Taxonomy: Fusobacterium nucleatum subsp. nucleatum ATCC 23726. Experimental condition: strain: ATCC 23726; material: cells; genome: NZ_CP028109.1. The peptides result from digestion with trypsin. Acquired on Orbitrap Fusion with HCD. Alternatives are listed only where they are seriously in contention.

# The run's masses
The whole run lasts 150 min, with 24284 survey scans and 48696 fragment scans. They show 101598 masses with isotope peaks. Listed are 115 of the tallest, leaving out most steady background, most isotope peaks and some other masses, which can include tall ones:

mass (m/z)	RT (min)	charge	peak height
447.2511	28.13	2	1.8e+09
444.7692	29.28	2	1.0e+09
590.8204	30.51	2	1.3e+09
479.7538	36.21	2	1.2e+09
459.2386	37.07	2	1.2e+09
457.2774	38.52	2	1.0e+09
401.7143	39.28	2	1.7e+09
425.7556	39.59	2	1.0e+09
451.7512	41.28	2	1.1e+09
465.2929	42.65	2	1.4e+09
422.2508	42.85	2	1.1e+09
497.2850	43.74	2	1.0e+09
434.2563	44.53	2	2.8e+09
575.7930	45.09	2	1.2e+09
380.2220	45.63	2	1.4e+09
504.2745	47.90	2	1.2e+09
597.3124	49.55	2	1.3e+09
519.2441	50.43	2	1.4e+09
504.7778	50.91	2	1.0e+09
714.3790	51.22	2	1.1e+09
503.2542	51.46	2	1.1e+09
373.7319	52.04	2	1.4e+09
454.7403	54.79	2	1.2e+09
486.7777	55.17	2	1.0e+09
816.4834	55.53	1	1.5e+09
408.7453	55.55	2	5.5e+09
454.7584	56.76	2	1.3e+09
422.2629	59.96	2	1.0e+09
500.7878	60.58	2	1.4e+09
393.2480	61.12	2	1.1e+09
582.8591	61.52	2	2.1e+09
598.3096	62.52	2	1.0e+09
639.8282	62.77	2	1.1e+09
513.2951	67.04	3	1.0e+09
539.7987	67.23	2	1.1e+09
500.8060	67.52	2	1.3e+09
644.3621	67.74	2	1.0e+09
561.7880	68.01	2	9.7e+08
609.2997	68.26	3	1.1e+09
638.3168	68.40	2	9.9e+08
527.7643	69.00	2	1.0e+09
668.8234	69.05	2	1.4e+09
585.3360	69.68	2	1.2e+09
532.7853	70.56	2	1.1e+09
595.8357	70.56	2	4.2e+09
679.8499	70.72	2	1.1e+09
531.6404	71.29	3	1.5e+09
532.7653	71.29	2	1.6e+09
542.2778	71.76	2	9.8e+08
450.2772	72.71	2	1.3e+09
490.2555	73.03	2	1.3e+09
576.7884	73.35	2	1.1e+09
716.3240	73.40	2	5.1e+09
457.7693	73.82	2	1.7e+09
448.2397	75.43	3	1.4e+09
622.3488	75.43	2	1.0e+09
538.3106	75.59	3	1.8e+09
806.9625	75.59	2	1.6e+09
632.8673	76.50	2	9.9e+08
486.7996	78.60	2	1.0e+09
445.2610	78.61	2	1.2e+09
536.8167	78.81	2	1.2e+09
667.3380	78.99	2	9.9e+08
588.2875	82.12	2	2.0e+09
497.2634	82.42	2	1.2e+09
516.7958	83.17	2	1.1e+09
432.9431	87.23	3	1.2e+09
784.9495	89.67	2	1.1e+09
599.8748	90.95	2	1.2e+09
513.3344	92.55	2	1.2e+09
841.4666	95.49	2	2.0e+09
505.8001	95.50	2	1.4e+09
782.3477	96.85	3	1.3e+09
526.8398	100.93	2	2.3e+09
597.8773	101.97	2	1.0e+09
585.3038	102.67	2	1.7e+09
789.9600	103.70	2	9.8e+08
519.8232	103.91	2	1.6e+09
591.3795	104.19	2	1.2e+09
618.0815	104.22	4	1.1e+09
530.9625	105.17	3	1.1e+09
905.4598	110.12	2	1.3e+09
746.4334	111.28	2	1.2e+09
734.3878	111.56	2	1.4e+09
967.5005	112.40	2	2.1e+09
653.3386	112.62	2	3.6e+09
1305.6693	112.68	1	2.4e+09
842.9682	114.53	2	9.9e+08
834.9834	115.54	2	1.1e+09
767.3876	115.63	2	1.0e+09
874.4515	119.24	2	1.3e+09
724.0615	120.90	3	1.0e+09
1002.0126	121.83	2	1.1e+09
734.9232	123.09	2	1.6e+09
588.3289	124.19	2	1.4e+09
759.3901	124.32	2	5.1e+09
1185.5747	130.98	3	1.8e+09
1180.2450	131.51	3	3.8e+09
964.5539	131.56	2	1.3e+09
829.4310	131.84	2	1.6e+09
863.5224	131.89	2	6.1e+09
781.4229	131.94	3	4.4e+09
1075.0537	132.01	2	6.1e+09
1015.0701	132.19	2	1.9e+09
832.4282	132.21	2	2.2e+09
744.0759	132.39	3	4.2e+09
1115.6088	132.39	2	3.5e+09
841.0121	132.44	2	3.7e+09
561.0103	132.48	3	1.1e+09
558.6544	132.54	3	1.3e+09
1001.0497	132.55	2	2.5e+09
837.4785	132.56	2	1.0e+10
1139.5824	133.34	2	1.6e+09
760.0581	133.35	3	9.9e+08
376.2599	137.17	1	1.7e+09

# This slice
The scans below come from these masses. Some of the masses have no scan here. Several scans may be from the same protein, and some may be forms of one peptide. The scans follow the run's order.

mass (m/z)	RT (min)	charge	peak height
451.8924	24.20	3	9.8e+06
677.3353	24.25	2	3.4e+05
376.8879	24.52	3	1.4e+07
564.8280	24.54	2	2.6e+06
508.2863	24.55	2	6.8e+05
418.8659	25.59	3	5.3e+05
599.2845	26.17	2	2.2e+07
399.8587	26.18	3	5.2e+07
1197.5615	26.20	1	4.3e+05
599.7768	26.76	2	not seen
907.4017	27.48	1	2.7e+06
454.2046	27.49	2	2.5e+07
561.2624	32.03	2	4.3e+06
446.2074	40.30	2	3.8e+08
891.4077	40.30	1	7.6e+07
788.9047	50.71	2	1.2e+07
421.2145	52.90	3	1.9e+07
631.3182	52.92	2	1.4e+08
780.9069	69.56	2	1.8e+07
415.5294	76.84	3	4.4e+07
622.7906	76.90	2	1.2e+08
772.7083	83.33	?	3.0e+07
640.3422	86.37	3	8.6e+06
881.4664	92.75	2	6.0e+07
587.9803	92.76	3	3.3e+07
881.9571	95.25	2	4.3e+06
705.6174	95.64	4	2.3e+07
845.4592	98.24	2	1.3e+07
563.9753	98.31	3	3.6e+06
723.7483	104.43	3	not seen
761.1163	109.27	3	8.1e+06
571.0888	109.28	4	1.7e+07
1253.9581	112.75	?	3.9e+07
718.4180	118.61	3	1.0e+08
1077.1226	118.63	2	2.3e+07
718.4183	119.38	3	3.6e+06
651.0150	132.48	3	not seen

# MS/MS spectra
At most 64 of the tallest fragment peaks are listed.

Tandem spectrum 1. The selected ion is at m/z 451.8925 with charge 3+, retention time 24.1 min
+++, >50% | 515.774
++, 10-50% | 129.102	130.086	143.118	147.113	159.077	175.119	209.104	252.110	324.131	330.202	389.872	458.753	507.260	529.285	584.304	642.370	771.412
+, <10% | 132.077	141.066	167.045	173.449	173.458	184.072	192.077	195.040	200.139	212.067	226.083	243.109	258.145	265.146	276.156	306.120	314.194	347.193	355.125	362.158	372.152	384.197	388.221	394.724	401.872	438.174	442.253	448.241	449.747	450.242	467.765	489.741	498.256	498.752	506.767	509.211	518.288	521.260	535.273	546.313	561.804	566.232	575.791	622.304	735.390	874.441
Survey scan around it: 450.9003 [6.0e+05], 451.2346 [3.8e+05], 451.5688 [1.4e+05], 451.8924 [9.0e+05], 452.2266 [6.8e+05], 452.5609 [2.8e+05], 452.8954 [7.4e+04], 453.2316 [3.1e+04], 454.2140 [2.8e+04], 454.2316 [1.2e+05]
Likeliest peptide: DAHNQELSQRR
How sure: very strong, 99%
Protein: OmpA family protein (pdsO, D5REW7)
Marked peaks:
m/z 175.119: y1
m/z 546.313: y4
m/z 330.202: y5++
m/z 394.724: y6++
m/z 458.753: y7++
m/z 515.774: y8++
m/z 584.304: y9++
m/z 389.872: y9+++
m/z 324.131: b3
m/z 438.174: b4
m/z 566.232: b5
m/z 314.194: y2-NH3
m/z 442.253: y3-NH3
m/z 529.285: y4-NH3
m/z 265.146: y4-NH3++
m/z 642.370: y5-NH3
m/z 771.412: y6-NH3
m/z 449.747: y7-H2O++
m/z 450.242: y7-NH3++
m/z 506.767: y8-H2O++
m/z 507.260: y8-NH3++
m/z 575.791: y9-NH3++
m/z 306.120: b3-H2O
m/z 159.077: a2
m/z 209.104: internal-AH
m/z 243.109: internal-NQ
m/z 252.110: internal-HN
m/z 372.152: internal-NQE
m/z 509.211: internal-HNQE

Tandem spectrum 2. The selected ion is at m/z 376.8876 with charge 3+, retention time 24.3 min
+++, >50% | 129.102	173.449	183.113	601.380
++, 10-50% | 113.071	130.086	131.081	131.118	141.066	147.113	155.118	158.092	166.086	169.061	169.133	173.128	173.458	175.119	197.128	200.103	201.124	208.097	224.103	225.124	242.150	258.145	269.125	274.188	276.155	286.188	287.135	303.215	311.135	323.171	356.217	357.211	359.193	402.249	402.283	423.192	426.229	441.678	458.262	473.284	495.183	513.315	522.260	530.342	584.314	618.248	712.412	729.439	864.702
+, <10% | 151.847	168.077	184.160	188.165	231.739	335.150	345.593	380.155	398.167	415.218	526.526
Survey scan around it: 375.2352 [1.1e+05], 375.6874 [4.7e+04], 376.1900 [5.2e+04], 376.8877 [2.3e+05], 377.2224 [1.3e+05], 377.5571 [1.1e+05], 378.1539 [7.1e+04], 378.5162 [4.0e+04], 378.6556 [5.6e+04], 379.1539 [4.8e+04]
Likeliest peptide: LQGTQAQVRK
How sure: very strong, 99%
Protein: OmpA family protein (pdsO, D5REW7)
Marked peaks:
m/z 147.113: y1
m/z 303.215: y2
m/z 402.283: y3
m/z 530.342: y4
m/z 601.380: y5
m/z 729.439: y6
m/z 242.150: b2
m/z 129.102: y1-H2O
m/z 130.086: y1-NH3
m/z 286.188: y2-NH3
m/z 513.315: y4-NH3
m/z 712.412: y6-NH3
m/z 225.124: b2-NH3
m/z 269.125: internal-QGT-H2O
m/z 287.135: internal-QGT

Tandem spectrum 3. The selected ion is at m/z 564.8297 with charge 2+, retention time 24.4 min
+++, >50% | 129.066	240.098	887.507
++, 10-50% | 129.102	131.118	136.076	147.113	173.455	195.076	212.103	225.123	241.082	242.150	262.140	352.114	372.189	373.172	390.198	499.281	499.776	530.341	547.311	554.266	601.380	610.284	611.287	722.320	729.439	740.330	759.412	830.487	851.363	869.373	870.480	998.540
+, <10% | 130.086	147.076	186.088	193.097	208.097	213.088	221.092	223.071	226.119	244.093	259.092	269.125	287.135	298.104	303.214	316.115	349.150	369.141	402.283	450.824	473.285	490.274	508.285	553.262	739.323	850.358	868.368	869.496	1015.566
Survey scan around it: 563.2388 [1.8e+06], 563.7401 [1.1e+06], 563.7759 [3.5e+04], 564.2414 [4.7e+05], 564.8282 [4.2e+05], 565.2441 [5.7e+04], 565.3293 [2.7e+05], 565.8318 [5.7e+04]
Same neutral mass as scan 2, in a different charge state and at about the same time. Recurring here: that scan's b2, y1, y2, y3, y4, y5 and y6.
Likeliest peptide: LQGTQAQVRK
How sure: very strong, 99%
Protein: OmpA family protein (pdsO, D5REW7)
Marked peaks:
m/z 147.113: y1
m/z 303.214: y2
m/z 402.283: y3
m/z 530.341: y4
m/z 601.380: y5
m/z 729.439: y6
m/z 830.487: y7
m/z 887.507: y8
m/z 1015.566: y9
m/z 508.285: y9++
m/z 242.150: b2
m/z 129.102: y1-H2O
m/z 130.086: y1-NH3
m/z 869.496: y8-H2O
m/z 870.480: y8-NH3
m/z 998.540: y9-NH3
m/z 499.281: y9-H2O++
m/z 499.776: y9-NH3++
m/z 225.123: b2-NH3
m/z 269.125: internal-QGT-H2O
m/z 287.135: internal-QGT

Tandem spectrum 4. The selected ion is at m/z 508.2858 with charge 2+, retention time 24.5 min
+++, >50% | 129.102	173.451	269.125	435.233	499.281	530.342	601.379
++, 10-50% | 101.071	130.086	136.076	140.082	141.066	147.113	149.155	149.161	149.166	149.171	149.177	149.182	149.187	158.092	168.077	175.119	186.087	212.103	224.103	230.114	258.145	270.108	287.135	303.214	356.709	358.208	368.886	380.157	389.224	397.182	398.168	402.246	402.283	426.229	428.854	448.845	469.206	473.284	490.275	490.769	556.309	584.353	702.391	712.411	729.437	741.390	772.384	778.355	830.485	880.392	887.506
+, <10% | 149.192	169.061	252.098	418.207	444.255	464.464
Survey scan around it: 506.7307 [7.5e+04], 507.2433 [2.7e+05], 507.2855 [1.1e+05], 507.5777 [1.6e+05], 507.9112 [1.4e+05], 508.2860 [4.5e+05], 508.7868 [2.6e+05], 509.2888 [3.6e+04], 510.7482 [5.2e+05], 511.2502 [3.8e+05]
Relative to scan 2, the neutral mass is about 113.08 Da lighter. The peaks in common include that scan's y1, y2, y3, y4, y5 and y6.
Likeliest peptide: QGTQAQVRK
How sure: very strong, 99%
Protein: OmpA family protein (pdsO, D5REW7)
Marked peaks:
m/z 147.113: y1
m/z 303.214: y2
m/z 402.283: y3
m/z 530.342: y4
m/z 601.379: y5
m/z 729.437: y6
m/z 830.485: y7
m/z 887.506: y8
m/z 444.255: y8++
m/z 186.087: b2
m/z 287.135: b3
m/z 435.233: b8++
m/z 129.102: y1-H2O
m/z 130.086: y1-NH3
m/z 584.353: y5-NH3
m/z 712.411: y6-NH3
m/z 356.709: y6-NH3++
m/z 168.077: b2-H2O
m/z 169.061: b2-NH3
m/z 269.125: b3-H2O
m/z 270.108: b3-NH3
m/z 397.182: b4-H2O
m/z 398.168: b4-NH3
m/z 469.206: b5-NH3
m/z 426.229: b8-H2O++
m/z 101.071: a1
m/z 158.092: a2
m/z 499.281: parent-H2O++
m/z 212.103: internal-TQ-H2O
m/z 230.114: internal-TQ

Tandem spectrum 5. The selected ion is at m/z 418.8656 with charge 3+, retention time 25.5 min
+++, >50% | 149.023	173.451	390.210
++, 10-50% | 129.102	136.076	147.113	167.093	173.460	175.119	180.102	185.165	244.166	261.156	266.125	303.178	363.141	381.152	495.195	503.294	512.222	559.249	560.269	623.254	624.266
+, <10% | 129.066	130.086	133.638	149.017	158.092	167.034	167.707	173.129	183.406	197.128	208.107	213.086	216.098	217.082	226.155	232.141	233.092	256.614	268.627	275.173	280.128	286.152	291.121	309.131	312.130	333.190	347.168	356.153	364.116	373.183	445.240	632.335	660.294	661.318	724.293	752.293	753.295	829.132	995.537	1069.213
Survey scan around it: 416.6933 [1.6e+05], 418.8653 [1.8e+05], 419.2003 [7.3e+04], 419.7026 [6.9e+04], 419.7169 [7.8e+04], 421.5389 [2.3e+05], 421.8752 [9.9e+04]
Likeliest peptide: DAH[Carbamidomethyl]NQELSQR
How sure: moderate, 65%
Competing matches: [Carbamidomethyl]-DAHNQELSQR (very weak, 5%); none of these (very weak, 30%)
Protein: OmpA family protein (pdsO, D5REW7), if the peptide is right
Marked peaks, taking the likeliest candidate:
m/z 175.119: y1
m/z 303.178: y2
m/z 390.210: y3
m/z 503.294: y4
m/z 632.335: y5
m/z 381.152: b3
m/z 495.195: b4
m/z 623.254: b5
m/z 312.130: b5++
m/z 752.293: b6
m/z 158.092: y1-NH3
m/z 286.152: y2-NH3
m/z 373.183: y3-NH3
m/z 363.141: b3-H2O

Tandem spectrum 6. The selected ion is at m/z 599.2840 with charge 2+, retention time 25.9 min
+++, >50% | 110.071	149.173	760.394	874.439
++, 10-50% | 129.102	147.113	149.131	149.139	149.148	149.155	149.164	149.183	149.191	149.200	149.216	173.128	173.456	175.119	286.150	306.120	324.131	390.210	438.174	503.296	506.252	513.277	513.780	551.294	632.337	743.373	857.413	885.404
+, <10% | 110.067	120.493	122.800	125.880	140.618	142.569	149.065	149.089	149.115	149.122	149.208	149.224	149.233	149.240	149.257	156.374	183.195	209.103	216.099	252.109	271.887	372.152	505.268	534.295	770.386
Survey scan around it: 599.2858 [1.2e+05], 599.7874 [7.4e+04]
Against scan 1, this peptide measures about 156.10 Da lighter. Recurring here: scan 1's b3, b4 and y1. Shifted by that mass, divided by the ion's charge: scan 1's y4 to 390.210 (y3 here), y9++ to 506.252 (y8++ here).
Likeliest peptide: DAHNQELSQR
How sure: very strong, 99%
Protein: OmpA family protein (pdsO, D5REW7)
Marked peaks:
m/z 175.119: y1
m/z 390.210: y3
m/z 503.296: y4
m/z 632.337: y5
m/z 760.394: y6
m/z 874.439: y7
m/z 506.252: y8++
m/z 324.131: b3
m/z 438.174: b4
m/z 286.150: y2-NH3
m/z 743.373: y6-NH3
m/z 857.413: y7-NH3
m/z 306.120: b3-H2O
m/z 209.103: internal-AH
m/z 216.099: internal-SQ
m/z 252.109: internal-HN
m/z 372.152: internal-NQE
m/z 110.071: H immonium

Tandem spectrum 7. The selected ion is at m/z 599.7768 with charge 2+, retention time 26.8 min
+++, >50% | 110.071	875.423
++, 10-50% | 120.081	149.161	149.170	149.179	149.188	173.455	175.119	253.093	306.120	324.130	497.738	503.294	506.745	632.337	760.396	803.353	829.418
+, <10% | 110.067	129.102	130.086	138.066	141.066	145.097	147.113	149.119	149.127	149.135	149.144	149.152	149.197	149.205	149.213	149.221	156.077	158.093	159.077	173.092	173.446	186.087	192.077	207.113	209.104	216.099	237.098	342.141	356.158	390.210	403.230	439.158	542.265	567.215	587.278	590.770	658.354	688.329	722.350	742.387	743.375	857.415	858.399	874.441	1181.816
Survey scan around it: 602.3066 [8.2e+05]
Compared with scan 6, the neutral mass is about 0.99 Da heavier. The peaks in common include that scan's b3, y1, y3, y4, y5 and y6. Moved by the same mass, divided by the ion's charge: that scan's b4 to 439.158, y7 to 875.423, y8++ to 506.745.
Likeliest peptide: DAHN[Deamidated]QELSQR
How sure: very strong, 99%
Protein: OmpA family protein (pdsO, D5REW7)
Marked peaks:
m/z 175.119: y1
m/z 390.210: y3
m/z 503.294: y4
m/z 632.337: y5
m/z 760.396: y6
m/z 875.423: y7
m/z 506.745: y8++
m/z 542.265: y9++
m/z 324.130: b3
m/z 439.158: b4
m/z 567.215: b5
m/z 158.093: y1-NH3
m/z 742.387: y6-H2O
m/z 743.375: y6-NH3
m/z 857.415: y7-H2O
m/z 858.399: y7-NH3
m/z 497.738: y8-H2O++
m/z 306.120: b3-H2O
m/z 159.077: a2
m/z 590.770: parent-H2O++
m/z 209.104: internal-AH
m/z 216.099: internal-SQ
m/z 253.093: internal-HN[Deamidated]
m/z 110.071: H immonium

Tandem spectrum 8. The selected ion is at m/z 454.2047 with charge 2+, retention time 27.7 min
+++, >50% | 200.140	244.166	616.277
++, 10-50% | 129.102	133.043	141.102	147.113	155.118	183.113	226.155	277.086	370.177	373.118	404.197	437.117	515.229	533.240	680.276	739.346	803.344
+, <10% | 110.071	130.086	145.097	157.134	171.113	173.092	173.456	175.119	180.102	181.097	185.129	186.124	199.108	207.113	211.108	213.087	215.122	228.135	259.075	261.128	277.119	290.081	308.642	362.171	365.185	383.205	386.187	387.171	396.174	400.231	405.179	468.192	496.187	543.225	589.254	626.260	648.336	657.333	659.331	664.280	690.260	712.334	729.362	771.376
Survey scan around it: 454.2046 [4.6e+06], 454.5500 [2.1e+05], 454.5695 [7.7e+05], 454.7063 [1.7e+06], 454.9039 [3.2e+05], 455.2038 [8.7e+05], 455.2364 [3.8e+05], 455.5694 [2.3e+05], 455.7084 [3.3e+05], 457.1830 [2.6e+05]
Likeliest peptide: NIM[Oxidation]EC[Carbamidomethyl]PK
How sure: very strong, 99%
Protein: Large ribosomal subunit protein uL5 (rplE, Q8RIG8)
Marked peaks:
m/z 147.113: y1
m/z 244.166: y2
m/z 404.197: y3
m/z 533.240: y4
m/z 680.276: y5
m/z 228.135: b2
m/z 129.102: y1-H2O
m/z 130.086: y1-NH3
m/z 226.155: y2-H2O
m/z 386.187: y3-H2O
m/z 387.171: y3-NH3
m/z 515.229: y4-H2O
m/z 616.277: y5-CH4SO
m/z 729.362: y6-CH4SO
m/z 211.108: b2-NH3
m/z 200.140: a2
m/z 259.075: internal-M[Oxidation]E-H2O
m/z 261.128: internal-IM[Oxidation]
m/z 277.086: internal-M[Oxidation]E
m/z 290.081: internal-EC[Carbamidomethyl]
m/z 437.117: internal-M[Oxidation]EC[Carbamidomethyl]
m/z 133.043: C(cam) immonium

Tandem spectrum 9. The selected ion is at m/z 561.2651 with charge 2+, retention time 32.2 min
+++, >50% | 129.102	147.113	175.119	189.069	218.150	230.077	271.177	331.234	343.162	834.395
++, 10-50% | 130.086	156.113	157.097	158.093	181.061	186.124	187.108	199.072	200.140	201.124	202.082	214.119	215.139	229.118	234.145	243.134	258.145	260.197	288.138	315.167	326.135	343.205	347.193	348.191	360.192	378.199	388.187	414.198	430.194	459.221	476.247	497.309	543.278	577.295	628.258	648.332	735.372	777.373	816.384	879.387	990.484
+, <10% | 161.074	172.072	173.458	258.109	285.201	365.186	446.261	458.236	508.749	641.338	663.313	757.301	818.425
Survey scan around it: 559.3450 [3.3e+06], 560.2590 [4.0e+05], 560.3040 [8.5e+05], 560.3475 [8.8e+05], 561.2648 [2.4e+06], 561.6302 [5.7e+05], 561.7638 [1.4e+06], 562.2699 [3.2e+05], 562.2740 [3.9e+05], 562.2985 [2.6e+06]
Likeliest peptide: MGVGEATQNSK
How sure: very strong, 99%
Protein: Large ribosomal subunit protein uL5 (rplE, Q8RIG8)
Marked peaks:
m/z 147.113: y1
m/z 234.145: y2
m/z 348.191: y3
m/z 476.247: y4
m/z 577.295: y5
m/z 648.332: y6
m/z 777.373: y7
m/z 834.395: y8
m/z 990.484: y10
m/z 189.069: b2
m/z 288.138: b3
m/z 129.102: y1-H2O
m/z 130.086: y1-NH3
m/z 458.236: y4-H2O
m/z 459.221: y4-NH3
m/z 816.384: y8-H2O
m/z 161.074: a2
m/z 214.119: internal-GVG
m/z 258.109: internal-GEA
m/z 343.162: internal-GVGE
m/z 430.194: internal-EATQ

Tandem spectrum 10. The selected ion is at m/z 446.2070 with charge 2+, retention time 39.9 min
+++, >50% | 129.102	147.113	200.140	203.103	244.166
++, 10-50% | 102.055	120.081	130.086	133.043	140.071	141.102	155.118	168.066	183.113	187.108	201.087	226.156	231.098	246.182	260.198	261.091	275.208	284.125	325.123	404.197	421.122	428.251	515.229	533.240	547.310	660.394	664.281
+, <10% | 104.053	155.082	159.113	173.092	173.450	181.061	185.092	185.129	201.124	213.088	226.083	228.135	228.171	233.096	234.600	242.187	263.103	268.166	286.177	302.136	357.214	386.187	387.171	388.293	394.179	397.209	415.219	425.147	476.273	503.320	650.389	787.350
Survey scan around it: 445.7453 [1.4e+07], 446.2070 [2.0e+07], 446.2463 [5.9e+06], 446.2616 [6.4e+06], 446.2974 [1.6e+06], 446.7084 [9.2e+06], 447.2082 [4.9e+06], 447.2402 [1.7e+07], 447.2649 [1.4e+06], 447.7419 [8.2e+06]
Compared with scan 8, this peptide measures about 16.00 Da lighter. The peaks in common include that scan's b2, y1, y2, y3 and y4. Moved by the same mass: that scan's y5 to 664.281.
Likeliest peptide: NIMEC[Carbamidomethyl]PK
How sure: very strong, 99%
Protein: Large ribosomal subunit protein uL5 (rplE, Q8RIG8)
Marked peaks:
m/z 147.113: y1
m/z 244.166: y2
m/z 404.197: y3
m/z 533.240: y4
m/z 664.281: y5
m/z 228.135: b2
m/z 129.102: y1-H2O
m/z 130.086: y1-NH3
m/z 226.156: y2-H2O
m/z 386.187: y3-H2O
m/z 387.171: y3-NH3
m/z 515.229: y4-H2O
m/z 200.140: a2
m/z 421.122: internal-MEC[Carbamidomethyl]
m/z 102.055: E immonium
m/z 104.053: M immonium
m/z 133.043: C(cam) immonium

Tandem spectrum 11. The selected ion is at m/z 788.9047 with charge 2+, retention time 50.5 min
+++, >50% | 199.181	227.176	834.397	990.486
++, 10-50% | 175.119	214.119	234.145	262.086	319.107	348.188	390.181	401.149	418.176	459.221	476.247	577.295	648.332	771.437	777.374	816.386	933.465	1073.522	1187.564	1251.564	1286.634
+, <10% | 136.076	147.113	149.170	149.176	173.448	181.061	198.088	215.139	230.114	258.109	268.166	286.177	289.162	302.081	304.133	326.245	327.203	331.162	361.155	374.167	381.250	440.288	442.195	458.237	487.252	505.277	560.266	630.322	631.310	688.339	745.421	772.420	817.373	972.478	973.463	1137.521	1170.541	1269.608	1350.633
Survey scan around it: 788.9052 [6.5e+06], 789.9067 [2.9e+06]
Compared with scan 9, the neutral mass is about 455.28 Da heavier. Recurring here: that scan's y2, y3, y4, y5, y6, y7, y8 and y10.
Likeliest peptide: IIVNM[Oxidation]GVGEATQNSK
How sure: very strong, 99%
Protein: Large ribosomal subunit protein uL5 (rplE, Q8RIG8)
Marked peaks:
m/z 147.113: y1
m/z 234.145: y2
m/z 348.188: y3
m/z 476.247: y4
m/z 577.295: y5
m/z 648.332: y6
m/z 777.374: y7
m/z 834.397: y8
m/z 933.465: y9
m/z 990.486: y10
m/z 1137.521: y11
m/z 1251.564: y12
m/z 1350.633: y13
m/z 227.176: b2
m/z 326.245: b3
m/z 440.288: b4
m/z 331.162: y3-NH3
m/z 458.237: y4-H2O
m/z 459.221: y4-NH3
m/z 560.266: y5-NH3
m/z 630.322: y6-H2O
m/z 631.310: y6-NH3
m/z 816.386: y8-H2O
m/z 817.373: y8-NH3
m/z 972.478: y10-H2O
m/z 973.463: y10-NH3
m/z 1073.522: y11-CH4SO
m/z 1187.564: y12-CH4SO
m/z 1286.634: y13-CH4SO
m/z 199.181: a2
m/z 214.119: internal-VN
m/z 230.114: internal-TQ
m/z 258.109: internal-GEA
m/z 262.086: internal-NM[Oxidation]
m/z 304.133: internal-M[Oxidation]GV
m/z 319.107: internal-NM[Oxidation]G
m/z 327.203: internal-IVN
m/z 361.155: internal-VNM[Oxidation]
m/z 418.176: internal-VNM[Oxidation]G

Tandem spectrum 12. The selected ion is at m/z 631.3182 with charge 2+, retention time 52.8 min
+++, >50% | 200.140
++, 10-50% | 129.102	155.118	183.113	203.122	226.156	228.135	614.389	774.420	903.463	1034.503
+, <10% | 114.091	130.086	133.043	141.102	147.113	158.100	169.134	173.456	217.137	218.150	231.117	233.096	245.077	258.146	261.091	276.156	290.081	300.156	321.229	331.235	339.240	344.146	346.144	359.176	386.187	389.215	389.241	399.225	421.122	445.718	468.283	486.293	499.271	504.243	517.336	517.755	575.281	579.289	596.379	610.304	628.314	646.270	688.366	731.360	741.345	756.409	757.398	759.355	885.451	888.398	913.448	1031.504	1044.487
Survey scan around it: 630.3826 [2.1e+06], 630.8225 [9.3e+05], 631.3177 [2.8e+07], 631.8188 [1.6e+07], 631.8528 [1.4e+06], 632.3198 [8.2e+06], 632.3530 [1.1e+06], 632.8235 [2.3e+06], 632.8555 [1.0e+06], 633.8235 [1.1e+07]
Against scan 10, this peptide measures about 370.22 Da heavier. Shared peaks include that scan's b2 and y1. Moved by the same mass: that scan's y2 to 614.389 (y5 here), y3 to 774.420 (y6 here), y4 to 903.463 (y7 here), y5 to 1034.503 (y8 here).
Likeliest peptide: NIMEC[Carbamidomethyl]PKLEK
How sure: very strong, 99%
Protein: Large ribosomal subunit protein uL5 (rplE, Q8RIG8)
Marked peaks:
m/z 147.113: y1
m/z 276.156: y2
m/z 389.241: y3
m/z 517.336: y4
m/z 614.389: y5
m/z 774.420: y6
m/z 903.463: y7
m/z 1034.503: y8
m/z 517.755: y8++
m/z 228.135: b2
m/z 359.176: b3
m/z 129.102: y1-H2O
m/z 130.086: y1-NH3
m/z 258.146: y2-H2O
m/z 596.379: y5-H2O
m/z 756.409: y6-H2O
m/z 757.398: y6-NH3
m/z 885.451: y7-H2O
m/z 200.140: a2
m/z 226.156: internal-PK
m/z 233.096: internal-ME-CO
m/z 261.091: internal-ME
m/z 290.081: internal-EC[Carbamidomethyl]
m/z 339.240: internal-PKL
m/z 386.187: internal-C[Carbamidomethyl]PK
m/z 421.122: internal-MEC[Carbamidomethyl]
m/z 468.283: internal-PKLE
m/z 499.271: internal-C[Carbamidomethyl]PKL
m/z 133.043: C(cam) immonium

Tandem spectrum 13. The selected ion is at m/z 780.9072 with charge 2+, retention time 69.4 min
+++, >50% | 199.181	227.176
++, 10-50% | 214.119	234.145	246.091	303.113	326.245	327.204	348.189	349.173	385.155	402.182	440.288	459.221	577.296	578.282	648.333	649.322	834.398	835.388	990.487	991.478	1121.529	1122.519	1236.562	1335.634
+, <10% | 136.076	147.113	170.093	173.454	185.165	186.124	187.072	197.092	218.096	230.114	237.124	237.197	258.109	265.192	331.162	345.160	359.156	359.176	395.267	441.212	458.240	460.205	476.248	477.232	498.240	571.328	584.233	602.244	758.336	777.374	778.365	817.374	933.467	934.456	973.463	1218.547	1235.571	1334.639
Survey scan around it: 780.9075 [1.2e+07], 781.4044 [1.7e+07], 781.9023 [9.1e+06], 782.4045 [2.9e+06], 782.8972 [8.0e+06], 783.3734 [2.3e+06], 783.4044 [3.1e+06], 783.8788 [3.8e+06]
Relative to scan 11, this peptide measures about 16.00 Da lighter. The peaks in common include scan 11's y3, y4, y5, y6, y7, y8, y9 and y10. Moved by the same mass: scan 11's y11 to 1121.529, y12 to 1235.571, y13 to 1334.639.
Likeliest peptide: IIVNMGVGEATQNSK
How sure: very strong, 99%
Protein: Large ribosomal subunit protein uL5 (rplE, Q8RIG8)
Marked peaks:
m/z 147.113: y1
m/z 234.145: y2
m/z 348.189: y3
m/z 476.248: y4
m/z 577.296: y5
m/z 648.333: y6
m/z 777.374: y7
m/z 834.398: y8
m/z 933.467: y9
m/z 990.487: y10
m/z 1121.529: y11
m/z 1235.571: y12
m/z 1334.639: y13
m/z 227.176: b2
m/z 326.245: b3
m/z 440.288: b4
m/z 571.328: b5
m/z 331.162: y3-NH3
m/z 458.240: y4-H2O
m/z 459.221: y4-NH3
m/z 817.374: y8-NH3
m/z 973.463: y10-NH3
m/z 1218.547: y12-NH3
m/z 199.181: a2
m/z 186.124: internal-VN-CO
m/z 187.072: internal-GE
m/z 214.119: internal-VN
m/z 218.096: internal-NM-CO
m/z 230.114: internal-TQ
m/z 246.091: internal-NM
m/z 258.109: internal-GEA
m/z 303.113: internal-NMG
m/z 327.204: internal-IVN
m/z 345.160: internal-VNM
m/z 359.156: internal-GEAT
m/z 402.182: internal-VNMG

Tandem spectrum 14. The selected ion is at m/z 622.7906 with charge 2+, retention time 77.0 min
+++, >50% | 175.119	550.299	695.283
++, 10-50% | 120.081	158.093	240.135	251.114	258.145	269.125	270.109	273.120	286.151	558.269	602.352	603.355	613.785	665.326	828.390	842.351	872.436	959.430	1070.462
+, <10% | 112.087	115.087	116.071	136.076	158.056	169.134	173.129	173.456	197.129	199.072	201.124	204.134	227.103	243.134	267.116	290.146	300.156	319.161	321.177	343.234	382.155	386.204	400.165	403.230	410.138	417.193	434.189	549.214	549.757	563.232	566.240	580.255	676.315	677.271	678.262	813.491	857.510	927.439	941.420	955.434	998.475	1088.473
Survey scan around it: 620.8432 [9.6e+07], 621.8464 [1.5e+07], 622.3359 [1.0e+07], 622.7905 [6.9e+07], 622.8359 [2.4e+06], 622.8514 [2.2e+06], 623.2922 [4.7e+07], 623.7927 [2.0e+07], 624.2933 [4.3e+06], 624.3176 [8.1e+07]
Likeliest peptide: ERMYDFLDR
How sure: very strong, 99%
Protein: Large ribosomal subunit protein uL5 (rplE, Q8RIG8)
Marked peaks:
m/z 175.119: y1
m/z 290.146: y2
m/z 403.230: y3
m/z 550.299: y4
m/z 665.326: y5
m/z 828.390: y6
m/z 959.430: y7
m/z 558.269: y8++
m/z 286.151: b2
m/z 417.193: b3
m/z 580.255: b4
m/z 695.283: b5
m/z 842.351: b6
m/z 955.434: b7
m/z 1070.462: b8
m/z 158.093: y1-NH3
m/z 273.120: y2-NH3
m/z 386.204: y3-NH3
m/z 941.420: y7-H2O
m/z 549.757: y8-NH3++
m/z 269.125: b2-NH3
m/z 400.165: b3-NH3
m/z 563.232: b4-NH3
m/z 677.271: b5-H2O
m/z 678.262: b5-NH3
m/z 927.439: a7
m/z 613.785: parent-H2O++
m/z 410.138: internal-MYD
m/z 566.240: internal-RMYD
m/z 112.087: R-NH3 immonium
m/z 120.081: F immonium
m/z 136.076: Y immonium
Further peaks fit a co-eluting peptide: ISGLPVIEDDGK (2+, m/z 621.83): b2 201.124, y2 204.134, b3 258.145, y3 319.161, y4 434.189, y6 676.315, y8 872.436

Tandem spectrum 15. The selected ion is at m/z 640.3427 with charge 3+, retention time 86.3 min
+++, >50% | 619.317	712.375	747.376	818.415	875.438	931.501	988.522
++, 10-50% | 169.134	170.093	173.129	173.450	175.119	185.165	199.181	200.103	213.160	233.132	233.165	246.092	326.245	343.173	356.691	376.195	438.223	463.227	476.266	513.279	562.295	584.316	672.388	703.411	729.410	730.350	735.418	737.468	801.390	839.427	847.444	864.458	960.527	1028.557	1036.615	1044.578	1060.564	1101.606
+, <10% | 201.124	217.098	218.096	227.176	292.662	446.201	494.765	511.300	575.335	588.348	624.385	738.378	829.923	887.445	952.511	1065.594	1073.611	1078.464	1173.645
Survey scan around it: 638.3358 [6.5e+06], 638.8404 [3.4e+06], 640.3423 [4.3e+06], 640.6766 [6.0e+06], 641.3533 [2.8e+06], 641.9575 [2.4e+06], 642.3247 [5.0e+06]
Likeliest peptide: RAN[Deamidated]AVAQYLIAQGVSSNR
How sure: very strong, 98%
Protein: OmpA family protein (pdsO, D5REW7)
Marked peaks:
m/z 175.119: y1
m/z 376.195: y3
m/z 463.227: y4
m/z 562.295: y5
m/z 619.317: y6
m/z 747.376: y7
m/z 818.415: y8
m/z 931.501: y9
m/z 1044.578: y10
m/z 343.173: b3
m/z 513.279: b5
m/z 584.316: b6
m/z 292.662: b6++
m/z 712.375: b7
m/z 356.691: b7++
m/z 875.438: b8
m/z 438.223: b8++
m/z 988.522: b9
m/z 494.765: b9++
m/z 1101.606: b10
m/z 446.201: y4-NH3
m/z 730.350: y7-NH3
m/z 801.390: y8-NH3
m/z 847.444: a8
m/z 960.527: a9
m/z 1073.611: a10
m/z 199.181: internal-LI-CO
m/z 200.103: internal-AQ
m/z 227.176: internal-LI

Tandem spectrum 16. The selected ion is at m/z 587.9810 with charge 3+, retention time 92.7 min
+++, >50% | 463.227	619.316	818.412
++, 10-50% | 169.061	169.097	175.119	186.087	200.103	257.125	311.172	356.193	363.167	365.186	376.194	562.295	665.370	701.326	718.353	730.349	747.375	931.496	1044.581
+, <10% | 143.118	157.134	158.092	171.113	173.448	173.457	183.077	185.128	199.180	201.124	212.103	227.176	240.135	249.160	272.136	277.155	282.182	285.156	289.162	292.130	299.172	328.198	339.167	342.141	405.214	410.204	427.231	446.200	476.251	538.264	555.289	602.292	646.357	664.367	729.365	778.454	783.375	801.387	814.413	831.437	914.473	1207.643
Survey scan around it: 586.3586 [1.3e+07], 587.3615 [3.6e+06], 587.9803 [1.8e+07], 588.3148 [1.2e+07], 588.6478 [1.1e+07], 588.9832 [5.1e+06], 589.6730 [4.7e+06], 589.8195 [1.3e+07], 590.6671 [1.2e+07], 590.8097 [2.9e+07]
Relative to scan 15, the neutral mass is about 157.09 Da lighter. Shared peaks include scan 15's y3, y4, y5, y6, y7, y8, y9 and y10. Shifted by that mass: scan 15's b3 to 186.087 (b2 here), b5 to 356.193 (b4 here), b6 to 427.231 (b5 here), b7 to 555.289 (b6 here), b8 to 718.353 (b7 here).
Likeliest peptide: ANAVAQYLIAQGVSSNR
How sure: very strong, 99%
Protein: OmpA family protein (pdsO, D5REW7)
Marked peaks:
m/z 175.119: y1
m/z 289.162: y2
m/z 376.194: y3
m/z 463.227: y4
m/z 562.295: y5
m/z 619.316: y6
m/z 747.375: y7
m/z 818.412: y8
m/z 931.496: y9
m/z 1044.581: y10
m/z 1207.643: y11
m/z 186.087: b2
m/z 257.125: b3
m/z 356.193: b4
m/z 427.231: b5
m/z 555.289: b6
m/z 718.353: b7
m/z 831.437: b8
m/z 272.136: y2-NH3
m/z 446.200: y4-NH3
m/z 602.292: y6-NH3
m/z 729.365: y7-H2O
m/z 730.349: y7-NH3
m/z 365.186: y7-H2O++
m/z 801.387: y8-NH3
m/z 914.473: y9-NH3
m/z 169.061: b2-NH3
m/z 339.167: b4-NH3
m/z 410.204: b5-NH3
m/z 538.264: b6-NH3
m/z 701.326: b7-NH3
m/z 814.413: b8-NH3
m/z 158.092: a2
m/z 328.198: a4
m/z 143.118: internal-AV-CO
m/z 157.134: internal-IA-CO
m/z 171.113: internal-AV
m/z 185.128: internal-IA
m/z 199.180: internal-LI-CO
m/z 200.103: internal-AQ
m/z 227.176: internal-LI
m/z 249.160: internal-YL-CO
m/z 277.155: internal-YL
m/z 285.156: internal-NAV
m/z 292.130: internal-QY
m/z 299.172: internal-VAQ
m/z 363.167: internal-AQY
m/z 405.214: internal-QYL
m/z 476.251: internal-AQYL

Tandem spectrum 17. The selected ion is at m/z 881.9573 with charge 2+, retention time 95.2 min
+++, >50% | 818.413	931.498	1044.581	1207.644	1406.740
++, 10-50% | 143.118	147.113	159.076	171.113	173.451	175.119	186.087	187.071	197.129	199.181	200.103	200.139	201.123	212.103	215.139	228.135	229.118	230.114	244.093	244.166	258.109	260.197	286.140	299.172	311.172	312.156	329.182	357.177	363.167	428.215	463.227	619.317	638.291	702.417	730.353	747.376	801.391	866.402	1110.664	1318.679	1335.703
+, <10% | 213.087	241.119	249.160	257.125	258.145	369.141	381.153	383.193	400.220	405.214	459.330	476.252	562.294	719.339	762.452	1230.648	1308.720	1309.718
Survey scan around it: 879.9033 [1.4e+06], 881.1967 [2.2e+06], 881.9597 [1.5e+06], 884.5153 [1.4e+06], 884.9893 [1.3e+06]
Against scan 16, the neutral mass is about 0.98 Da heavier. Shared peaks include that scan's y4, y5, y6, y7, y8, y9, y10 and y11. Shifted by that mass: scan 16's b2 to 187.071, b3 to 258.109, b4 to 357.177, b5 to 428.215, b7 to 719.339.
Likeliest peptide: AN[Deamidated]AVAQYLIAQGVSSNR
How sure: very strong, 98%
Protein: OmpA family protein (pdsO, D5REW7)
Marked peaks:
m/z 175.119: y1
m/z 463.227: y4
m/z 562.294: y5
m/z 619.317: y6
m/z 747.376: y7
m/z 818.413: y8
m/z 931.498: y9
m/z 1044.581: y10
m/z 1207.644: y11
m/z 1335.703: y12
m/z 1406.740: y13
m/z 187.071: b2
m/z 258.109: b3
m/z 357.177: b4
m/z 428.215: b5
m/z 719.339: b7
m/z 730.353: y7-NH3
m/z 801.391: y8-NH3
m/z 1318.679: y12-NH3
m/z 159.076: a2
m/z 230.114: a3
m/z 329.182: a4
m/z 400.220: a5
m/z 143.118: internal-AV-CO
m/z 171.113: internal-AV
m/z 186.087: internal-QG
m/z 200.103: internal-AQ
m/z 257.125: internal-AQG
m/z 286.140: internal-N[Deamidated]AV
m/z 299.172: internal-VAQ
m/z 363.167: internal-AQY
m/z 405.214: internal-QYL
m/z 476.252: internal-AQYL

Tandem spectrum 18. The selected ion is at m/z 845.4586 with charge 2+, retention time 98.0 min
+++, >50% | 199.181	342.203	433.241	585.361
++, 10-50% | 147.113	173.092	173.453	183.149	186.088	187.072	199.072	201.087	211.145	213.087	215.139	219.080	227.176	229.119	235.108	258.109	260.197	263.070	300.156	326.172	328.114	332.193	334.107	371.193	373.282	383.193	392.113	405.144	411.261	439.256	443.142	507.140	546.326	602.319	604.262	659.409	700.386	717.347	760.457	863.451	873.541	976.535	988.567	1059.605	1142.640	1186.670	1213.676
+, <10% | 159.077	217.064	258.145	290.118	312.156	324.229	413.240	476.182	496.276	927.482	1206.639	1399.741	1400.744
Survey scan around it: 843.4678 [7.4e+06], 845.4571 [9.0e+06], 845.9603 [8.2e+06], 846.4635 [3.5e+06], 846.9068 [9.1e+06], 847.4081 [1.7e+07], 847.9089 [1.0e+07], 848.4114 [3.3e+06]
Likeliest peptide: LIDAAM[Oxidation]ADLTIITGQK
How sure: very strong, 99%
Protein: Large ribosomal subunit protein uL5 (rplE, Q8RIG8)
Marked peaks:
m/z 147.113: y1
m/z 332.193: y3
m/z 433.241: y4
m/z 546.326: y5
m/z 659.409: y6
m/z 760.457: y7
m/z 873.541: y8
m/z 988.567: y9
m/z 1059.605: y10
m/z 1206.639: y11
m/z 227.176: b2
m/z 342.203: b3
m/z 413.240: b4
m/z 258.145: y2-NH3
m/z 1142.640: y11-CH4SO
m/z 1213.676: y12-CH4SO
m/z 1399.741: y14-CH4SO
m/z 199.181: a2
m/z 258.109: internal-DAA
m/z 290.118: internal-AAM[Oxidation]
m/z 300.156: internal-IDA
m/z 334.107: internal-M[Oxidation]AD
m/z 371.193: internal-IDAA
m/z 405.144: internal-DAAM[Oxidation]
m/z 1400.744: y14-CH4SO M+1

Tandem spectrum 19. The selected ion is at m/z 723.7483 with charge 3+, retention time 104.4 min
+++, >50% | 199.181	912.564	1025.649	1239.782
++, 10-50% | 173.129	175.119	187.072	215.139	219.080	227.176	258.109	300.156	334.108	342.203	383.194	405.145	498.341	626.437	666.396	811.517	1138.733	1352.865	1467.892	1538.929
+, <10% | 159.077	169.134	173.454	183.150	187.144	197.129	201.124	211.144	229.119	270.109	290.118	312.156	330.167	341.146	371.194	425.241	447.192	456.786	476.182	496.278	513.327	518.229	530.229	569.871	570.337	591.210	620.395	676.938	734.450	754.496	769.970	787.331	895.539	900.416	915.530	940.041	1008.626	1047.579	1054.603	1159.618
Compared with scan 18, the neutral mass is about 479.32 Da heavier. The peaks in common include that scan's b2 and b3. Moved by the same mass: scan 18's y1 to 626.437 (y5 here), y3 to 811.517 (y7 here), y4 to 912.564 (y8 here), y5 to 1025.649 (y9 here), y6 to 1138.733 (y10 here).
Likeliest peptide: LIDAAM[Oxidation]ADLTIITGQKPLLR
How sure: very strong, 99%
Protein: Large ribosomal subunit protein uL5 (rplE, Q8RIG8)
Marked peaks:
m/z 175.119: y1
m/z 498.341: y4
m/z 626.437: y5
m/z 754.496: y6
m/z 811.517: y7
m/z 912.564: y8
m/z 456.786: y8++
m/z 1025.649: y9
m/z 513.327: y9++
m/z 1138.733: y10
m/z 569.871: y10++
m/z 1239.782: y11
m/z 620.395: y11++
m/z 1352.865: y12
m/z 676.938: y12++
m/z 1467.892: y13
m/z 734.450: y13++
m/z 1538.929: y14
m/z 769.970: y14++
m/z 227.176: b2
m/z 342.203: b3
m/z 895.539: y8-NH3
m/z 1008.626: y9-NH3
m/z 199.181: a2
m/z 159.077: internal-TG
m/z 183.150: internal-PL-CO
m/z 187.072: internal-DA
m/z 187.144: internal-LT-CO
m/z 197.129: internal-LT-H2O
m/z 201.124: internal-ID-CO
m/z 211.144: internal-PL
m/z 215.139: internal-LT
m/z 219.080: internal-AM[Oxidation]
m/z 229.119: internal-ID
m/z 258.109: internal-DAA
m/z 290.118: internal-AAM[Oxidation]
m/z 300.156: internal-IDA
m/z 312.156: internal-DLT-H2O
m/z 330.167: internal-DLT
m/z 334.108: internal-M[Oxidation]AD
m/z 371.194: internal-IDAA
m/z 405.145: internal-DAAM[Oxidation]
m/z 447.192: internal-M[Oxidation]ADL

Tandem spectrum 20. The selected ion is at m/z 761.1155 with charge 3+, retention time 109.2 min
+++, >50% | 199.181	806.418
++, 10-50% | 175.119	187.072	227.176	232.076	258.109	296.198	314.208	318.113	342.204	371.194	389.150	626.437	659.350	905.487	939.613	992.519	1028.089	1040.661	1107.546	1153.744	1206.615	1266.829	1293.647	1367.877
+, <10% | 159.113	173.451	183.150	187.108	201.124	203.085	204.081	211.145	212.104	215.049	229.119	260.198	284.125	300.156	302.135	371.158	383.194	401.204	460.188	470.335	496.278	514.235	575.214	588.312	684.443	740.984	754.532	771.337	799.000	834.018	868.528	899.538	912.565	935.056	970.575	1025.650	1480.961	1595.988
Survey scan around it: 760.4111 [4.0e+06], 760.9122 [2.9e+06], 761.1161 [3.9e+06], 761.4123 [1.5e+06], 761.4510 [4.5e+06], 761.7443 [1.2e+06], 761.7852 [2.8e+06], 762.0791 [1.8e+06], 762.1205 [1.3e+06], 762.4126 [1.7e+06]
Likeliest peptide: LIDAAMADLTIITGQKPLLRK
How sure: very strong, 99%
Protein: Large ribosomal subunit protein uL5 (rplE, Q8RIG8)
Marked peaks:
m/z 626.437: y5
m/z 754.532: y6
m/z 939.613: y8
m/z 1040.661: y9
m/z 1153.744: y10
m/z 1266.829: y11
m/z 1367.877: y12
m/z 684.443: y12++
m/z 1480.961: y13
m/z 740.984: y13++
m/z 1595.988: y14
m/z 834.018: y15++
m/z 899.538: y16++
m/z 935.056: y17++
m/z 970.575: y18++
m/z 1028.089: y19++
m/z 227.176: b2
m/z 342.204: b3
m/z 199.181: a2
m/z 314.208: a3
m/z 183.150: internal-PL-CO
m/z 187.072: internal-DA
m/z 201.124: internal-ID-CO
m/z 203.085: internal-AM
m/z 211.145: internal-PL
m/z 229.119: internal-ID
m/z 258.109: internal-DAA
m/z 300.156: internal-IDA
m/z 318.113: internal-MAD
m/z 371.194: internal-IDAA
m/z 389.150: internal-DAAM
m/z 401.204: internal-ADLT

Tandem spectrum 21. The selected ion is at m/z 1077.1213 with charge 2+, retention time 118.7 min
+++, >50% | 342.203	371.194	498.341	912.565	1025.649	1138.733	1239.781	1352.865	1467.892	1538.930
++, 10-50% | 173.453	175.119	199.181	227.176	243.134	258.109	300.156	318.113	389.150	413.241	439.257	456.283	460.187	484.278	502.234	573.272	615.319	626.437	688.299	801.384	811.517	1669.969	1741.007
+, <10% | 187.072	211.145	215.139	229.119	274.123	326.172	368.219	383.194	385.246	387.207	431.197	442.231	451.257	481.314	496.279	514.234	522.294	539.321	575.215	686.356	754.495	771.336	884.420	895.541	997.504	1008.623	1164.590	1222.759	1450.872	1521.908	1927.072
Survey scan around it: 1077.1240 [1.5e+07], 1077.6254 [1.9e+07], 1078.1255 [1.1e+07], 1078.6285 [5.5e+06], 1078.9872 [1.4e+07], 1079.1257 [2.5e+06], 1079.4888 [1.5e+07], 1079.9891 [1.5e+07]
Relative to scan 19, this peptide measures about 16.00 Da lighter. The peaks in common include scan 19's y7, y8, y9, y10, y11, y12, y13 and y14.
Likeliest peptide: LIDAAMADLTIITGQKPLLR
How sure: very strong, 99%
Protein: Large ribosomal subunit protein uL5 (rplE, Q8RIG8)
Marked peaks:
m/z 175.119: y1
m/z 498.341: y4
m/z 626.437: y5
m/z 754.495: y6
m/z 811.517: y7
m/z 912.565: y8
m/z 1025.649: y9
m/z 1138.733: y10
m/z 1239.781: y11
m/z 1352.865: y12
m/z 1467.892: y13
m/z 1538.930: y14
m/z 1669.969: y15
m/z 1741.007: y16
m/z 1927.072: y18
m/z 227.176: b2
m/z 342.203: b3
m/z 413.241: b4
m/z 484.278: b5
m/z 615.319: b6
m/z 686.356: b7
m/z 801.384: b8
m/z 481.314: y4-NH3
m/z 895.541: y8-NH3
m/z 1008.623: y9-NH3
m/z 1222.759: y11-NH3
m/z 1450.872: y13-NH3
m/z 1521.908: y14-NH3
m/z 997.504: b10-H2O
m/z 199.181: a2
m/z 385.246: a4
m/z 456.283: a5
m/z 187.072: internal-DA
m/z 211.145: internal-PL
m/z 215.139: internal-LT
m/z 229.119: internal-ID
m/z 258.109: internal-DAA
m/z 274.123: internal-AAM
m/z 300.156: internal-IDA
m/z 318.113: internal-MAD
m/z 371.194: internal-IDAA
m/z 389.150: internal-DAAM
m/z 431.197: internal-MADL

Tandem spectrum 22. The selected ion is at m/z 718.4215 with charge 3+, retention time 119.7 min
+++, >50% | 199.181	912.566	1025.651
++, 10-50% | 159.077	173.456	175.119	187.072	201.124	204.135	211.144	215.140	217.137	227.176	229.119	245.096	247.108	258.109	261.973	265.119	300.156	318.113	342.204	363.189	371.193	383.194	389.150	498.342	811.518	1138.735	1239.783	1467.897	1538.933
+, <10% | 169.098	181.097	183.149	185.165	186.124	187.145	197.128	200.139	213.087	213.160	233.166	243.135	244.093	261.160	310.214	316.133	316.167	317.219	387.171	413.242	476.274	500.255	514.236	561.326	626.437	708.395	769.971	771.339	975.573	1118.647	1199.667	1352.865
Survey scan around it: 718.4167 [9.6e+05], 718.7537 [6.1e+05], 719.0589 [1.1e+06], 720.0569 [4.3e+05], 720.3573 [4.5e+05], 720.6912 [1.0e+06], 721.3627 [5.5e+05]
The same neutral mass as scan 21, in a different charge state. Recurring here: scan 21's y7, y8, y9, y10, y11, y12, y13 and y14.
Likeliest peptide: LIDAAMADLTIITGQKPLLR
How sure: strong, 90%
Protein: Large ribosomal subunit protein uL5 (rplE, Q8RIG8)
Marked peaks:
m/z 175.119: y1
m/z 498.342: y4
m/z 626.437: y5
m/z 811.518: y7
m/z 912.566: y8
m/z 1025.651: y9
m/z 1138.735: y10
m/z 1239.783: y11
m/z 1352.865: y12
m/z 1467.897: y13
m/z 1538.933: y14
m/z 769.971: y14++
m/z 227.176: b2
m/z 342.204: b3
m/z 413.242: b4
m/z 199.181: a2
m/z 159.077: internal-TG
m/z 183.149: internal-PL-CO
m/z 187.072: internal-DA
m/z 187.145: internal-LT-CO
m/z 197.128: internal-LT-H2O
m/z 201.124: internal-ID-CO
m/z 211.144: internal-PL
m/z 215.140: internal-LT
m/z 229.119: internal-ID
m/z 258.109: internal-DAA
m/z 300.156: internal-IDA
m/z 318.113: internal-MAD
m/z 371.193: internal-IDAA
m/z 389.150: internal-DAAM

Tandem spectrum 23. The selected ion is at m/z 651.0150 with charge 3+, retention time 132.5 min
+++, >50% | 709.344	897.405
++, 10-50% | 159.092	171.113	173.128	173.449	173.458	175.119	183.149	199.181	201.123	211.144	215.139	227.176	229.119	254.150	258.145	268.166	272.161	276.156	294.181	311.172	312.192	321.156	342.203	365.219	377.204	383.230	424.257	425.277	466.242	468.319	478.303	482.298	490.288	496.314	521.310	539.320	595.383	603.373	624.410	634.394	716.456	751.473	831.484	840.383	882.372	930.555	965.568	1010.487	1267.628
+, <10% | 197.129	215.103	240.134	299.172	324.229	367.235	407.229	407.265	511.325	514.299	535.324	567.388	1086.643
Likeliest peptide: GTLIGAAVGSLLGMGWGAYR picked at isotope +1
How sure: strong, 90%
Protein: OmpA family protein (pdsO, D5REW7)
Marked peaks:
m/z 175.119: y1
m/z 466.242: y4
m/z 709.344: y6
m/z 840.383: y7
m/z 897.405: y8
m/z 1010.487: y9
m/z 1267.628: y12
m/z 272.161: b3
m/z 321.156: y2-NH3
m/z 254.150: b3-H2O
m/z 367.235: b4-H2O
m/z 424.257: b5-H2O
m/z 240.134: internal-GSL-H2O
m/z 258.145: internal-GSL
m/z 299.172: internal-GAAV
m/z 159.092: W immonium

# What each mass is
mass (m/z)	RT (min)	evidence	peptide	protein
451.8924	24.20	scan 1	DAHNQELSQRR	pdsO
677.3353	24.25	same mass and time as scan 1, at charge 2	DAHNQELSQRR	pdsO
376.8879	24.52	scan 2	LQGTQAQVRK	pdsO
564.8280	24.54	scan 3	LQGTQAQVRK	pdsO
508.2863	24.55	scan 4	QGTQAQVRK	pdsO
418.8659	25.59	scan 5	DAH[Carbamidomethyl]NQELSQR (uncertain)	pdsO, if the peptide is right
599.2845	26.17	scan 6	DAHNQELSQR	pdsO
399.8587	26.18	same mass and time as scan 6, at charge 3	DAHNQELSQR	pdsO
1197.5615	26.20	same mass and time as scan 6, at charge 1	DAHNQELSQR	pdsO
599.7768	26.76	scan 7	DAHN[Deamidated]QELSQR	pdsO
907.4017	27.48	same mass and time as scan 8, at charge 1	NIM[Oxidation]EC[Carbamidomethyl]PK	rplE
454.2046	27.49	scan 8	NIM[Oxidation]EC[Carbamidomethyl]PK	rplE
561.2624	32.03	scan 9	MGVGEATQNSK	rplE
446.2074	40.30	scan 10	NIMEC[Carbamidomethyl]PK	rplE
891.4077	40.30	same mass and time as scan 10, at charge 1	NIMEC[Carbamidomethyl]PK	rplE
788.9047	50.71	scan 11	IIVNM[Oxidation]GVGEATQNSK	rplE
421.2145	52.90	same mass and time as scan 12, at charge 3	NIMEC[Carbamidomethyl]PKLEK	rplE
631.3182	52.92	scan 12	NIMEC[Carbamidomethyl]PKLEK	rplE
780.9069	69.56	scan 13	IIVNMGVGEATQNSK	rplE
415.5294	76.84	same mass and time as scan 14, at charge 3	ERMYDFLDR	rplE
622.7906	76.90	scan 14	ERMYDFLDR	rplE
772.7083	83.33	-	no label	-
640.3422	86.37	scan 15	RAN[Deamidated]AVAQYLIAQGVSSNR	pdsO
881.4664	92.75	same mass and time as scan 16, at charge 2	ANAVAQYLIAQGVSSNR	pdsO
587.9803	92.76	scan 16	ANAVAQYLIAQGVSSNR	pdsO
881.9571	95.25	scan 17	AN[Deamidated]AVAQYLIAQGVSSNR	pdsO
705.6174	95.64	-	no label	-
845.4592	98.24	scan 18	LIDAAM[Oxidation]ADLTIITGQK	rplE
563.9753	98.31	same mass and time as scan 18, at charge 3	LIDAAM[Oxidation]ADLTIITGQK	rplE
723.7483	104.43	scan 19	LIDAAM[Oxidation]ADLTIITGQKPLLR	rplE
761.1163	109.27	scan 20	LIDAAMADLTIITGQKPLLRK	rplE
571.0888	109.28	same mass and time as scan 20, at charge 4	LIDAAMADLTIITGQKPLLRK	rplE
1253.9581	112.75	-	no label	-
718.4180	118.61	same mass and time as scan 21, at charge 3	LIDAAMADLTIITGQKPLLR	rplE
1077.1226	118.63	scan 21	LIDAAMADLTIITGQKPLLR	rplE
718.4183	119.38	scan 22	LIDAAMADLTIITGQKPLLR	rplE
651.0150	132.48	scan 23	GTLIGAAVGSLLGMGWGAYR picked at isotope +1	pdsO

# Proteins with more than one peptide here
- Scans 1, 2, 3, 4, 6, 7, 15, 16, 17 and 23: 7 peptides of OmpA family protein (pdsO, D5REW7). These scans cover residues 50-69, 80-89 and 146-173 of its 208 residues. Scan 5 may belong here too.
- Scans 8, 9, 10, 11, 12, 13, 14, 18, 19, 20, 21 and 22: 8 peptides of Large ribosomal subunit protein uL5 (rplE, Q8RIG8). These scans cover residues 28-73 and 98-106 of its 183 residues.